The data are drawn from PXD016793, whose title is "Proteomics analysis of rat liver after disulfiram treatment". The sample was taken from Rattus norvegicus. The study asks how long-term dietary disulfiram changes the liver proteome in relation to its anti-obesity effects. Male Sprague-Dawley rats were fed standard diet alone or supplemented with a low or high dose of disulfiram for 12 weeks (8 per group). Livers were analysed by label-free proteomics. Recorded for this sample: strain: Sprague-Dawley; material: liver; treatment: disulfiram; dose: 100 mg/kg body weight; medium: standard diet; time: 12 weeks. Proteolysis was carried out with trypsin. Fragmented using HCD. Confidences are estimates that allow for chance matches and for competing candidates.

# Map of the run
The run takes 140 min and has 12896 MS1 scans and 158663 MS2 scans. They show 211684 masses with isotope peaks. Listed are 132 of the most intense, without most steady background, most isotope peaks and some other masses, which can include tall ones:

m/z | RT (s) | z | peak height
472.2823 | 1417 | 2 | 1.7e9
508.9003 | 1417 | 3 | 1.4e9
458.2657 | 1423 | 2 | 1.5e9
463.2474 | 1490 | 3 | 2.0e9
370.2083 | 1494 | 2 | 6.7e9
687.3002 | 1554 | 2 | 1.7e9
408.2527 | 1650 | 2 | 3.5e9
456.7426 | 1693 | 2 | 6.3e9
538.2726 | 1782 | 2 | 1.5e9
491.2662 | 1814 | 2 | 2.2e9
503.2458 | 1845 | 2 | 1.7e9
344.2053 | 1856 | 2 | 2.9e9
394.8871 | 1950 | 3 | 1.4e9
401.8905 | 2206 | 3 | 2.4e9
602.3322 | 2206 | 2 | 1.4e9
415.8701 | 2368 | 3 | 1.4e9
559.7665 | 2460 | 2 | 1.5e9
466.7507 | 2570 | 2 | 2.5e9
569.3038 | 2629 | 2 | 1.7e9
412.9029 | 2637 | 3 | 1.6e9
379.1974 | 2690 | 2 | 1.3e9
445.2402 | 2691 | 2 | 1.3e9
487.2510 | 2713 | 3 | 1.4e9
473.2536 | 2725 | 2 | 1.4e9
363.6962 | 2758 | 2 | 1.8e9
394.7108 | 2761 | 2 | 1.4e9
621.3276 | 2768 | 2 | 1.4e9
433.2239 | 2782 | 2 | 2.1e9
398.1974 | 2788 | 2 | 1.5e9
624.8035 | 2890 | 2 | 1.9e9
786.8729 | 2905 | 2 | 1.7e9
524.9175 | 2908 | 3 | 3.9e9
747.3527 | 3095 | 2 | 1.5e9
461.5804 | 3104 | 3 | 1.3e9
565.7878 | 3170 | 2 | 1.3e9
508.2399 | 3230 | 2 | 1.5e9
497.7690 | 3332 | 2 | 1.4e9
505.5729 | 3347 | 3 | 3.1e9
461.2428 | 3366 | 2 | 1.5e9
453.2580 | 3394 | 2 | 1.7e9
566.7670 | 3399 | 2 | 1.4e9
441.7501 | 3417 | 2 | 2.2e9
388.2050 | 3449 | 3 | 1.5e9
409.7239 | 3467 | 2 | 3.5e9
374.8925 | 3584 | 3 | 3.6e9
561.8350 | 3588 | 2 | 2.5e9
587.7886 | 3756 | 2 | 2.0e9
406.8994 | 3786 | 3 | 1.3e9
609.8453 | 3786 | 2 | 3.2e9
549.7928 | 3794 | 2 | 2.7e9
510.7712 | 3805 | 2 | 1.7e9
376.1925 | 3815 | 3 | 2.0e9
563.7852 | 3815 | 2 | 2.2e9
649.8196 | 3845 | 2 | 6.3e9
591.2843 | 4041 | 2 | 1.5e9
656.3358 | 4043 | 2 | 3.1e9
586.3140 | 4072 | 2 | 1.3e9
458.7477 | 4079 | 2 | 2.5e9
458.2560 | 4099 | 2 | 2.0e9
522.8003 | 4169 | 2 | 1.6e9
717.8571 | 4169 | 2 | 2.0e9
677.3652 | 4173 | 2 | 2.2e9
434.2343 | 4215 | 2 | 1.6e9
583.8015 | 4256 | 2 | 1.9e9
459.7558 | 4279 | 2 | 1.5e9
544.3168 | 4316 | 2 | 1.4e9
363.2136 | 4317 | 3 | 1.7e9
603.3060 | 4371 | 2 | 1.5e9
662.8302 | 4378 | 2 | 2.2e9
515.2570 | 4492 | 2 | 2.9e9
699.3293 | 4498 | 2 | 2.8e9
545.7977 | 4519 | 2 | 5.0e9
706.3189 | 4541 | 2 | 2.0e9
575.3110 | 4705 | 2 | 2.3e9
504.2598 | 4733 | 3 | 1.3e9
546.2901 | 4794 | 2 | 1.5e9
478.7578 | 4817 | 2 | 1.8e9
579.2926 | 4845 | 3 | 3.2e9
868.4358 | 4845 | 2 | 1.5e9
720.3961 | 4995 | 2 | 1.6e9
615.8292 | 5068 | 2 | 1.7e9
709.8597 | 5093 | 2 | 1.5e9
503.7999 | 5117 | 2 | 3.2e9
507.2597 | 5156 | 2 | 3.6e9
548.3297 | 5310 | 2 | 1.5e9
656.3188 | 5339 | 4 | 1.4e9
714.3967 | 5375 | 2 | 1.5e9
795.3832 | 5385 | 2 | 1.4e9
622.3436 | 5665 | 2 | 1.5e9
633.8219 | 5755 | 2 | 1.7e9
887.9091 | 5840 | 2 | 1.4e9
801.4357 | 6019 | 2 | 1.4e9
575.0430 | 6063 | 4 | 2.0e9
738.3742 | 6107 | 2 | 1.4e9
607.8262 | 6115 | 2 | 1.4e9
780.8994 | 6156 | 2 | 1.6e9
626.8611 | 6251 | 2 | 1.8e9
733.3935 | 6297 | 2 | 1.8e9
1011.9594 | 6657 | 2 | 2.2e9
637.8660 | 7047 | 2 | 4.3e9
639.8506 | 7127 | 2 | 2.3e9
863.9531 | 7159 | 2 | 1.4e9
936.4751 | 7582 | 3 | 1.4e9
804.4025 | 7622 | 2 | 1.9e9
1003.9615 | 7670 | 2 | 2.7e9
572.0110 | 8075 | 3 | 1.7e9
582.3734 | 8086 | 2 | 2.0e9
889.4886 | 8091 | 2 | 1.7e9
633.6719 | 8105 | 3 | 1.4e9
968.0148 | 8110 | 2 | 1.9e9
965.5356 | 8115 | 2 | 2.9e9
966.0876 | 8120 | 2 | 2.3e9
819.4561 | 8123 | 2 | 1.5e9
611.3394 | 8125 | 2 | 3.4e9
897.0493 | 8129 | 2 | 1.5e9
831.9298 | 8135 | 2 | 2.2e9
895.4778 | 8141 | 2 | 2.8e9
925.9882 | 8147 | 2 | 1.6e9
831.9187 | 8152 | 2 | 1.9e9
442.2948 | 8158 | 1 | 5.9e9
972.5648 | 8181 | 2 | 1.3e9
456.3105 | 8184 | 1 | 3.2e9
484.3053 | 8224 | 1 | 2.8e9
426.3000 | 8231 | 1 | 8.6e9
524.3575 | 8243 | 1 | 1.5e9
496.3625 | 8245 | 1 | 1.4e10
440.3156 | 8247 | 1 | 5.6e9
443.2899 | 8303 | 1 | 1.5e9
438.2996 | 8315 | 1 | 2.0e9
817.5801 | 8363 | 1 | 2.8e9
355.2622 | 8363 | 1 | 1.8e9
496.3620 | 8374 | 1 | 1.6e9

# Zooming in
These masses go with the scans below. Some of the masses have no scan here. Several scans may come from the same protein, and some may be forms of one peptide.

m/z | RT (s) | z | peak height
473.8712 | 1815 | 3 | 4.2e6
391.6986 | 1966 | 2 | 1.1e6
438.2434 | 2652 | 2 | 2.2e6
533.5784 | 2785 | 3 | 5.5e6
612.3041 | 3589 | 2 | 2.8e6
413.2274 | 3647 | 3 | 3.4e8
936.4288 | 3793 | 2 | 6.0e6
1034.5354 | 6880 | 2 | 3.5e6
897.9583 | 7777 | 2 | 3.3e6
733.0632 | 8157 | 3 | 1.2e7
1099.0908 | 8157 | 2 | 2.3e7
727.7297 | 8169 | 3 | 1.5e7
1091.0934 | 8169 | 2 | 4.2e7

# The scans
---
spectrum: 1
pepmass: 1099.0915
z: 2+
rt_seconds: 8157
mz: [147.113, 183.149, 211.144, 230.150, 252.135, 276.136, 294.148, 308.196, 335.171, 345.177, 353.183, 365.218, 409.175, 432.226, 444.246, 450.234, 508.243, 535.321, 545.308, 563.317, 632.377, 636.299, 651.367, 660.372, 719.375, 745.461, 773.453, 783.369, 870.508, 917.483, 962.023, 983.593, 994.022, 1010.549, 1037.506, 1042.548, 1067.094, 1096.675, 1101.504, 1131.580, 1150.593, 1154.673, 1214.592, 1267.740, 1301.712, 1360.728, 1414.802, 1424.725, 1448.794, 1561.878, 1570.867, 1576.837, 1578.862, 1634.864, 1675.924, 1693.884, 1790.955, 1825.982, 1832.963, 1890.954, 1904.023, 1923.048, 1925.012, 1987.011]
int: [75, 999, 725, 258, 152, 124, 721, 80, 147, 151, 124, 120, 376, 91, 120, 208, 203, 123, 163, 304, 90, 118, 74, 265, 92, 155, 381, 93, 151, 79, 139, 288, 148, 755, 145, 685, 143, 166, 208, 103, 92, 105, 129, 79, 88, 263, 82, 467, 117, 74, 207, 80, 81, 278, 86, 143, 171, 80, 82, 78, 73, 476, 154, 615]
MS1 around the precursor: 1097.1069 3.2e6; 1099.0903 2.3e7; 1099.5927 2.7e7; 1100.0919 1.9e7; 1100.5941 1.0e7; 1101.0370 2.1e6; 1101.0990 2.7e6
Interpretation: LPPGPTPLPIIGNFFQVDM(ox)K
Estimated confidence: 0.99
Protein: Cytochrome P450 2C13, male-specific (Cyp2c13, P20814)
Peaks accounted for: a2 183.149, y19-CH4SO++ 1010.549, b2 211.144, y2 294.148, y19++ 1042.548, y18-CH4SO 1923.048, y12 1424.725, b8 773.453, y3 409.175, b6 563.317, b10 983.593, y14 1634.864, b7 660.372, y12-CH4SO 1360.728, y2-CH4SO 230.150, y9 1101.504, int PPGPT 450.234, y14-CH4SO 1570.867, y4 508.243, b11 1096.675, b6-H2O 545.308, a8 745.461, int PPG 252.135, y3-CH4SO 345.177, b9 870.508, y18++ 994.022, y9-CH4SO 1037.506, precursor-CH4SO++ 1067.094, y18-CH4SO++ 962.023, y10 1214.592, y2-H2O 276.136, int PGPT 353.183, a6 535.321, b4 365.218, y4-CH4SO 444.246, y5 636.299, y6 783.369, y6-CH4SO 719.375, y10-CH4SO 1150.593, int IGNF 432.226, a7 632.377, y16 1832.963, b14 1414.802, y17-CH4SO 1825.982, b3 308.196, b13 1267.740, y1 147.113, b15 1561.878, b18 1904.023

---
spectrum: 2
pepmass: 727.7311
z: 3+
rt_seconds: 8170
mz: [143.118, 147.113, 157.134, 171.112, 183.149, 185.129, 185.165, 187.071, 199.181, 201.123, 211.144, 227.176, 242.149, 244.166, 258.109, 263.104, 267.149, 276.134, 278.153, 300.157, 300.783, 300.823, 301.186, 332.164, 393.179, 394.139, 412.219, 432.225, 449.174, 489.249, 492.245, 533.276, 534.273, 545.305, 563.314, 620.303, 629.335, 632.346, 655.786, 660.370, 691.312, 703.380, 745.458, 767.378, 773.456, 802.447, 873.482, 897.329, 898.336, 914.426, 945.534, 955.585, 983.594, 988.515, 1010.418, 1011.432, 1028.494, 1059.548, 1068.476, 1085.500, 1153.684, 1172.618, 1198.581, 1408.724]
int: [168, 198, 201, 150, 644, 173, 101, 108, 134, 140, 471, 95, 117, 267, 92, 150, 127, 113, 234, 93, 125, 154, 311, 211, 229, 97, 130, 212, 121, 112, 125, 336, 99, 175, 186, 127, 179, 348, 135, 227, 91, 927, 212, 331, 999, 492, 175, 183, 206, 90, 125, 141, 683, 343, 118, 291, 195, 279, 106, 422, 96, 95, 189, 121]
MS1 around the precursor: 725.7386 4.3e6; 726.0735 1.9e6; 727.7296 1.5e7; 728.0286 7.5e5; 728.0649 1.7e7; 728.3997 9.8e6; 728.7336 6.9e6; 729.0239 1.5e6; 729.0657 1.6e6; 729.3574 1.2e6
Compared with scan 1, the neutral mass is about 16.00 Da lighter. The peaks in common include that scan's b2, b6, b7, b8, b10 and y1. Moved by the same mass: scan 1's y2 to 278.153, y3 to 393.179, y4 to 492.245, y5 to 620.303, y6 to 767.378.
Interpretation: LPPGPTPLPIIGNFFQVDMK
Estimated confidence: 0.99
Protein: Cytochrome P450 2C13, male-specific (Cyp2c13, P20814)
Peaks accounted for: b8 773.456, b10 983.594, a2 183.149, b2 211.144, y9 1085.500, y6 767.378, y2 278.153, y3 393.179, b7 660.370, a8 745.458, int IGNF 432.225, y1 147.113, y8 1028.494, y10 1198.581, b6 563.314, b6-H2O 545.305, int IG-CO 143.118, int IG 171.112, int II-CO 199.181, y5 620.303, y4 492.245, y12 1408.724, int FQ 276.134, y9-NH3 1068.476, b12 1153.684, int II 227.176, y7 914.426

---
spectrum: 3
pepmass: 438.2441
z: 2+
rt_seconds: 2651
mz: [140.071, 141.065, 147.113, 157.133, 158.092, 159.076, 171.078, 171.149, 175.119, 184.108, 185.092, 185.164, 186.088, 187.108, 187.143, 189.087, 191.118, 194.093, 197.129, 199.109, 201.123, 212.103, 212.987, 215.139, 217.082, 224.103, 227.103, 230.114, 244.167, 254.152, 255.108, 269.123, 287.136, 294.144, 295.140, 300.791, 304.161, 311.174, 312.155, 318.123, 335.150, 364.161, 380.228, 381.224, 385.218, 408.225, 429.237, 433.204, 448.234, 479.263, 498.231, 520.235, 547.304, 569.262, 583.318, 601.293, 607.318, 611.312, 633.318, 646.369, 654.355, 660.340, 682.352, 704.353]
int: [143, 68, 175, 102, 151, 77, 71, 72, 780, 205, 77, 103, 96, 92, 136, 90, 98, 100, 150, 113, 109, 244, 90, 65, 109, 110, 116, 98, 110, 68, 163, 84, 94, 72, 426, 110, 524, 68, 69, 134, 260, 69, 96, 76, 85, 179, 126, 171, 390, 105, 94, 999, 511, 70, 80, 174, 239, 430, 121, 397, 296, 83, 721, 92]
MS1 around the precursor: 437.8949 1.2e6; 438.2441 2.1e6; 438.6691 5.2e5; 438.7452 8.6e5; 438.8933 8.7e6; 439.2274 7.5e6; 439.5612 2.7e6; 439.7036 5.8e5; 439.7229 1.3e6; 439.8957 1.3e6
Interpretation: QTVVIC(cam)R
Estimated confidence: 0.99
Protein: Desmocollin 2 (Dsc2, D3ZJR7)
Peaks accounted for: y1 175.119, y4 547.304, y5 646.369, y3 448.234, y2 335.150, b2-H2O 212.103, y1-NH3 158.092, y2-NH3 318.123, precursor-H2O++ 429.237, b2 230.114, b3-NH3 312.155, b3-H2O 311.174
Probable co-eluting peptide: IDRPEAISEER, 3+, precursor 438.89. Ions: y2 304.161, b3 385.218, y3 433.204, y4 520.235, b5 611.312, y5 633.318, b6 682.352, y6 704.353

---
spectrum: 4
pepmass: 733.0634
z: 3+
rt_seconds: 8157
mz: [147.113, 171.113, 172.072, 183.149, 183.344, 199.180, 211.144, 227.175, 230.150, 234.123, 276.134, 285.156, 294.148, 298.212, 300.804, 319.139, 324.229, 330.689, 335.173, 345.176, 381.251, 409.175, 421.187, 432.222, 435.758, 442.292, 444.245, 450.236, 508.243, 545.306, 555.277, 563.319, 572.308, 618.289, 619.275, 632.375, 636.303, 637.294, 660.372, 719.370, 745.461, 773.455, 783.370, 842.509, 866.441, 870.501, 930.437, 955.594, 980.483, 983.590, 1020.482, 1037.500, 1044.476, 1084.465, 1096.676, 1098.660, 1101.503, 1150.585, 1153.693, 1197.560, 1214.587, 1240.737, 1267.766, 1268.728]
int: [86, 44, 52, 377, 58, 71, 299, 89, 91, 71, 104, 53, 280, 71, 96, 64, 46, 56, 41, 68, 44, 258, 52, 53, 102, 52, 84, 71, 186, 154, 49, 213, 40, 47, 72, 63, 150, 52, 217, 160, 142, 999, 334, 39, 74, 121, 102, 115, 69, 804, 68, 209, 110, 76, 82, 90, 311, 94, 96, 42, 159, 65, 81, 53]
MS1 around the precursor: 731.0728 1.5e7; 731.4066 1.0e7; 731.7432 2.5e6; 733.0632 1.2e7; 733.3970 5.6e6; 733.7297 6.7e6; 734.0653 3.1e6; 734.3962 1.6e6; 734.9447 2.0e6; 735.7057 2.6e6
Same neutral mass as scan 1, in a different charge state and at about the same time. The peaks in common include scan 1's y1, y2, y3, y4, y5, y6, y9 and y10.
Interpretation: LPPGPTPLPIIGNFFQVDM(ox)K
Estimated confidence: 0.95
Protein: Cytochrome P450 2C13, male-specific (Cyp2c13, P20814)
Peaks accounted for: b8 773.455, b10 983.590, a2 183.149, y6 783.370, y9 1101.503, b2 211.144, y2 294.148, y3 409.175, b7 660.372, b6 563.319, y9-CH4SO 1037.500, y4 508.243, y6-CH4SO 719.370, y10 1214.587, b6-H2O 545.306, y5 636.303, a8 745.461, b9 870.501, a10 955.594, y8 1044.476, int FQ 276.134, y7 930.437, b12 1153.693, y10-CH4SO 1150.585, y2-CH4SO 230.150, int II 227.175, y1 147.113, y4-CH4SO 444.245, b11 1096.676, y7-CH4SO 866.441, y5-NH3 619.275, int PPGPT 450.236, int II-CO 199.180, y8-CH4SO 980.483, y3-CH4SO 345.176, int GNF 319.139, a7 632.375, int IGNF 432.222, int IGN 285.156, int GN 172.072, y5-H2O 618.289, int LPI 324.229, int PIIG 381.251, int IG 171.113, y10-NH3 1197.560, a9 842.509

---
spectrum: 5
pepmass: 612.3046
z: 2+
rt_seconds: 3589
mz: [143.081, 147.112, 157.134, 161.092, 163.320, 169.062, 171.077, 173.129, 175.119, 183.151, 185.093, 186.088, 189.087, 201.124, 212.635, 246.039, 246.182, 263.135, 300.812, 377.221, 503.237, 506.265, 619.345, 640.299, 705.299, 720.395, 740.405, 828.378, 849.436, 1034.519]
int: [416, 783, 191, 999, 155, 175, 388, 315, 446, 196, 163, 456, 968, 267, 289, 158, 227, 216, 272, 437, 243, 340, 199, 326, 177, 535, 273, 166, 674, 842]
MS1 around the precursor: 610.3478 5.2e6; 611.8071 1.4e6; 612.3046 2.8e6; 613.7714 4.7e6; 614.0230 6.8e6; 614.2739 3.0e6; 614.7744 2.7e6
Interpretation: STGQETIEMVK with an M+1 precursor
Estimated confidence: 0.99
Protein: Desmocollin 2 (Dsc2, D3ZJR7)
Peaks accounted for: a2 161.092, b2 189.087, y9 1034.519, y1 147.112, y7 849.436, y6 720.395, int GQ 186.088, y3 377.221, b2-H2O 171.077, y4 506.265, y2 246.182, y5 619.345, b8-H2O 828.378

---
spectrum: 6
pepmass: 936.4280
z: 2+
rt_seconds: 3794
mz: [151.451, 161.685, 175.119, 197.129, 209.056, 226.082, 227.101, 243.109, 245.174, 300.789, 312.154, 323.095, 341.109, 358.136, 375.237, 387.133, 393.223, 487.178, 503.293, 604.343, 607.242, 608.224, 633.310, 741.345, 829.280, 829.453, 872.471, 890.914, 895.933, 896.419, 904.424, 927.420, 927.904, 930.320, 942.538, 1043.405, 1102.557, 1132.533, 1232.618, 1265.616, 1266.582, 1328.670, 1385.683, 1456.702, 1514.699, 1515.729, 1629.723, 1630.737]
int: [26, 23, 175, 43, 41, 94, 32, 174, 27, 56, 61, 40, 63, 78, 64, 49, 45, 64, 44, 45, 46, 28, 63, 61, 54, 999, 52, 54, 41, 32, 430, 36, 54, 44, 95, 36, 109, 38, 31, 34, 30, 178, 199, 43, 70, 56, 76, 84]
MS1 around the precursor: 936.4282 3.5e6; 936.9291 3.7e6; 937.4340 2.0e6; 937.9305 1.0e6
Interpretation: NQDEGPEC(cam)IPQTQTVR
Estimated confidence: 0.99
Protein: Desmocollin 2 (Dsc2, D3ZJR7)
Peaks accounted for: y7 829.453, y12 1385.683, y11 1328.670, y1 175.119, b2 243.109, y9 1102.557, y8 942.538, b2-NH3 226.082, y14 iso1 1630.737, b3 358.136, y14 1629.723, y13 1514.699, y3 375.237, b4 487.178, b3-NH3 341.109, precursor-NH3++ 927.904, int PEC(cam) 387.133, y5 604.343, b8 930.320, y4 503.293, precursor-H2O++ 927.420, b9 1043.405, int PE 227.101

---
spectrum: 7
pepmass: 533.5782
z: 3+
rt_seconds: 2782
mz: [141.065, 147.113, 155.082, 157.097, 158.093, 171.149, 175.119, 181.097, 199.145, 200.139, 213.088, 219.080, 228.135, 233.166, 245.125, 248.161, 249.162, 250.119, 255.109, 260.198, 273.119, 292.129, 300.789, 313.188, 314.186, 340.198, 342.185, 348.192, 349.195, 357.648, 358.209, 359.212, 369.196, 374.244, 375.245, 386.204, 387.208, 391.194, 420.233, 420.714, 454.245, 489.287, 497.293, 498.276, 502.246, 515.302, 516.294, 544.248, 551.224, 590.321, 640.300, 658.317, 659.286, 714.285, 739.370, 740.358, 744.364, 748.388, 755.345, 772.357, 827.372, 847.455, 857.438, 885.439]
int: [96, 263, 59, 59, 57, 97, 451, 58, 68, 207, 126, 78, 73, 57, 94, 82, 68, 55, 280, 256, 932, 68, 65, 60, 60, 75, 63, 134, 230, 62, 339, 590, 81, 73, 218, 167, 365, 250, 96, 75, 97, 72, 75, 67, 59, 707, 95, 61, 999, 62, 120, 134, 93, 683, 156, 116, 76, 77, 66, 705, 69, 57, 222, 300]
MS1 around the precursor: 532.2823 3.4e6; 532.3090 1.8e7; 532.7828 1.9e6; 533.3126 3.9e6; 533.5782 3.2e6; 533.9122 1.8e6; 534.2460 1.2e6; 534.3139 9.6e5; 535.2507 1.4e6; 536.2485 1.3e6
Interpretation: IDRDTGNLYC(cam)TDR
Estimated confidence: 0.99
Protein: Desmocollin 2 (Dsc2, D3ZJR7)
Peaks accounted for: y4 551.224, y2-NH3 273.119, b7 772.357, y5 714.285, y1 175.119, b8 885.439, y3 391.194, int NL-CO 200.139, int TGNL 386.204, b6 658.317, b6-H2O 640.300, a7 744.364, int NL 228.135, y6 827.372, y5++ 357.648, y1-NH3 158.093

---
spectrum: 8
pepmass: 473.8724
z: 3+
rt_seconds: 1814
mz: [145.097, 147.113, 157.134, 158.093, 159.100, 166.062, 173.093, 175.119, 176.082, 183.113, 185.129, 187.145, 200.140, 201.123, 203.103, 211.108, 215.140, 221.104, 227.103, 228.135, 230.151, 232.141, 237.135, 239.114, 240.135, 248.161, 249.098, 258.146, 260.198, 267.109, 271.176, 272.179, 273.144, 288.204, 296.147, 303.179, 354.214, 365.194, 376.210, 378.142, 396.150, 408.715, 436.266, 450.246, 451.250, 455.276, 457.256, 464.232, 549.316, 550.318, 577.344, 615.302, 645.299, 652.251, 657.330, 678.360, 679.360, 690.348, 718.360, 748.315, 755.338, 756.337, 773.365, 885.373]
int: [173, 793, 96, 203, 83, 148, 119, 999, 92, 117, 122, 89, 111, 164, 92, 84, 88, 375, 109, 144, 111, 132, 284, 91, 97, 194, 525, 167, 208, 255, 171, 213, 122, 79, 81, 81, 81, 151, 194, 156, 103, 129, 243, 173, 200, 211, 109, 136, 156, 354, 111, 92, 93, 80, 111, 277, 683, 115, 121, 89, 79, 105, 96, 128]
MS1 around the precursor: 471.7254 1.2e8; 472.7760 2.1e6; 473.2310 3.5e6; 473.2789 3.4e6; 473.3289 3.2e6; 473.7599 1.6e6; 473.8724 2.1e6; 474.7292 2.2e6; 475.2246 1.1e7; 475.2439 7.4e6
Interpretation: VQFC(cam)HEDDNQK
Estimated confidence: 0.90
Protein: Desmocollin 2 (Dsc2, D3ZJR7)
Peaks accounted for: y1 147.113, y2-NH3 258.146, b2 228.135, y7 885.373, a2 200.140, y6 748.315, b2-NH3 211.108, y10-NH3++ 652.251

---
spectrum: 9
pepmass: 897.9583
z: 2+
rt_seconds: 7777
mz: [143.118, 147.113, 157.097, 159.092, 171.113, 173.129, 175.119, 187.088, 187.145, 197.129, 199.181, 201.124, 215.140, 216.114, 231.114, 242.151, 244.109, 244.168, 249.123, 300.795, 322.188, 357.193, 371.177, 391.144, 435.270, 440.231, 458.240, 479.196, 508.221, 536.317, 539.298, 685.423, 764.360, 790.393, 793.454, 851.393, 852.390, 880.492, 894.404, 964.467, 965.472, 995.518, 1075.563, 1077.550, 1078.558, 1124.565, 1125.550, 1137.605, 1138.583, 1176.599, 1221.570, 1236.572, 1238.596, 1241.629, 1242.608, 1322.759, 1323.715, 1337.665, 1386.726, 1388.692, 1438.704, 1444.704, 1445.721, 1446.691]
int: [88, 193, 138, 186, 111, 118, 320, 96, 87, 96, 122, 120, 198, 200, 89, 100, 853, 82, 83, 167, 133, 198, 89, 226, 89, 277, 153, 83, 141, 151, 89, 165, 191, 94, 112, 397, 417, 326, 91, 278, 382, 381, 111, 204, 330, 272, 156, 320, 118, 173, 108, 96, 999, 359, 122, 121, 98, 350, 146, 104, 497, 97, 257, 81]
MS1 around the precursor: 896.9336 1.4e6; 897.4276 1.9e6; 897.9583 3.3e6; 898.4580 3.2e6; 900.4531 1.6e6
Interpretation: GWITVNEDSGSITIFR
Estimated confidence: 0.99
Protein: Desmocollin 2 (Dsc2, D3ZJR7)
Peaks accounted for: y11 1238.596, b2 244.109, y13 1438.704, y9 995.518, y12 1337.665, y8 880.492, y1 175.119, b4-H2O 440.231, y10 1124.565, a2 216.114, b3 357.193, int IT 215.140, imm. W 159.092, b4 458.240, y4 536.317, y2 322.188, int TV 201.124, int TV-CO 173.129, y7 793.454, y11-NH3 1221.570, int IT-H2O 197.129, y3 435.270, b5-H2O 539.298, int IT-CO 187.145

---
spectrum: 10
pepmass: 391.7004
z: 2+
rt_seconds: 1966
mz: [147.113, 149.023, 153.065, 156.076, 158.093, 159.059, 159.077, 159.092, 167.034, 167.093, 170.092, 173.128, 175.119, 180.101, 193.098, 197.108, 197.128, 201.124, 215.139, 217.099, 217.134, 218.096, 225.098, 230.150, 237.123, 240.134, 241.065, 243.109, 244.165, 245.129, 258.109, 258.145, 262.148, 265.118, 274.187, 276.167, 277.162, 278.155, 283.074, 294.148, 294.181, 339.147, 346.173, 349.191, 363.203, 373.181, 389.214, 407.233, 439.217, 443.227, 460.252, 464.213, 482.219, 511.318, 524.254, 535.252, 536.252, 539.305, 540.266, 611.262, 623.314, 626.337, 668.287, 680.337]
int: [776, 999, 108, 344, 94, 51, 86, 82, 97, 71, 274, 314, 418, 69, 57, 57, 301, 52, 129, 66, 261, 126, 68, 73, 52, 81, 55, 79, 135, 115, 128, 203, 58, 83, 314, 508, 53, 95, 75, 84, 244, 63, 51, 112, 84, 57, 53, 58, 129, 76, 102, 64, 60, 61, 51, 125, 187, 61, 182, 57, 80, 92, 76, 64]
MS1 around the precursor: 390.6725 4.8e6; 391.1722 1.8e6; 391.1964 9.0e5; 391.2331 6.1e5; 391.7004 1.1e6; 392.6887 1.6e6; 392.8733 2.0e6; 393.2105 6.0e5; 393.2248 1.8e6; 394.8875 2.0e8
Interpretation: TGYADVR with an M+1 precursor
Estimated confidence: 0.90
Protein: Desmocollin 2 (Dsc2, D3ZJR7)
Peaks accounted for: y1 175.119, y2 274.187, y4 460.252, y1-NH3 158.093, b2 159.077, a3 294.148, y5 623.314, y4-NH3 443.227, y6 680.337, y3 389.214

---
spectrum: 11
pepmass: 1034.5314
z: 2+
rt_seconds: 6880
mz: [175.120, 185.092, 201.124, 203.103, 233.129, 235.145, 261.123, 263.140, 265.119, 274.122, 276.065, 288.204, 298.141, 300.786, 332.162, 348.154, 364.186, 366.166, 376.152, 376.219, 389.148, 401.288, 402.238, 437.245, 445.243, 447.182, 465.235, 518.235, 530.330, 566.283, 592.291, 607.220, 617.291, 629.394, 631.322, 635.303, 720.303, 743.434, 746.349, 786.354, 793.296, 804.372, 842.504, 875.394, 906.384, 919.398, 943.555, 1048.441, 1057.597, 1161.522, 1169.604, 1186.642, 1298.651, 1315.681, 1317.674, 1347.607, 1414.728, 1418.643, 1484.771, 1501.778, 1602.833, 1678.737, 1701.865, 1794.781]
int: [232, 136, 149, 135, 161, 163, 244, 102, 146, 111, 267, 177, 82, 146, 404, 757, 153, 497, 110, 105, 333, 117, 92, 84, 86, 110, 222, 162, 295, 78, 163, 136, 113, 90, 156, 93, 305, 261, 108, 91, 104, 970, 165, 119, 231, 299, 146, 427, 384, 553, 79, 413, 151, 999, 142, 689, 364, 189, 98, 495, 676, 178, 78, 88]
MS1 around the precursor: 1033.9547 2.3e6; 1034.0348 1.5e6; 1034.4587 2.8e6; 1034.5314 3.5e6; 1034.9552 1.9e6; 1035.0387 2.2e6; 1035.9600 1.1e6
Interpretation: TTYVTSVEENTVNVELLR with an M+1 precursor
Estimated confidence: 0.99
Protein: Desmocollin 2 (Dsc2, D3ZJR7)
Peaks accounted for: y11 1315.681, b3-H2O 348.154, y14 1602.833, b3 366.166, y13 1501.778, y10 1186.642, y9 1057.597, y4 530.330, y6 743.434, y1 175.120, b4 465.235, y2 288.204, y7 842.504, int YV-CO 235.145, int TYV 364.186, y11-NH3 1298.651, int VT 201.124, y8 943.555, int TY 265.119, b2-H2O 185.092, b2 203.103, y3 401.288, int YV 263.140, y13-NH3 1484.771, b6-H2O 635.303, y5 629.394, y10-NH3 1169.604, b5 566.283

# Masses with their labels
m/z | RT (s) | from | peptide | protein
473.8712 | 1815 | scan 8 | VQFC(cam)HEDDNQK | Dsc2
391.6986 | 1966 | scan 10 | TGYADVR with an M+1 precursor | Dsc2
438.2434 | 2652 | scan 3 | QTVVIC(cam)R | Dsc2
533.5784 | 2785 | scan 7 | IDRDTGNLYC(cam)TDR | Dsc2
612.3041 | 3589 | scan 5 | STGQETIEMVK with an M+1 precursor | Dsc2
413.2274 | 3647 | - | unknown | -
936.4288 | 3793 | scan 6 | NQDEGPEC(cam)IPQTQTVR | Dsc2
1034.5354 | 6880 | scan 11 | TTYVTSVEENTVNVELLR with an M+1 precursor | Dsc2
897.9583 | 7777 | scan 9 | GWITVNEDSGSITIFR | Dsc2
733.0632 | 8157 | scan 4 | LPPGPTPLPIIGNFFQVDM(ox)K | Cyp2c13
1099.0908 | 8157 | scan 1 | LPPGPTPLPIIGNFFQVDM(ox)K | Cyp2c13
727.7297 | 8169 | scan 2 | LPPGPTPLPIIGNFFQVDMK | Cyp2c13
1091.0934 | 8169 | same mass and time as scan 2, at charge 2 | LPPGPTPLPIIGNFFQVDMK | Cyp2c13

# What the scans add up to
- Scans 3, 5, 6, 7, 8, 9, 10 and 11: 8 peptides of Desmocollin 2 (Dsc2, D3ZJR7). These scans cover residues 188-200, 358-375, 464-479, 516-531, 580-586, 685-691, 778-788 and 839-849 of its 902 residues.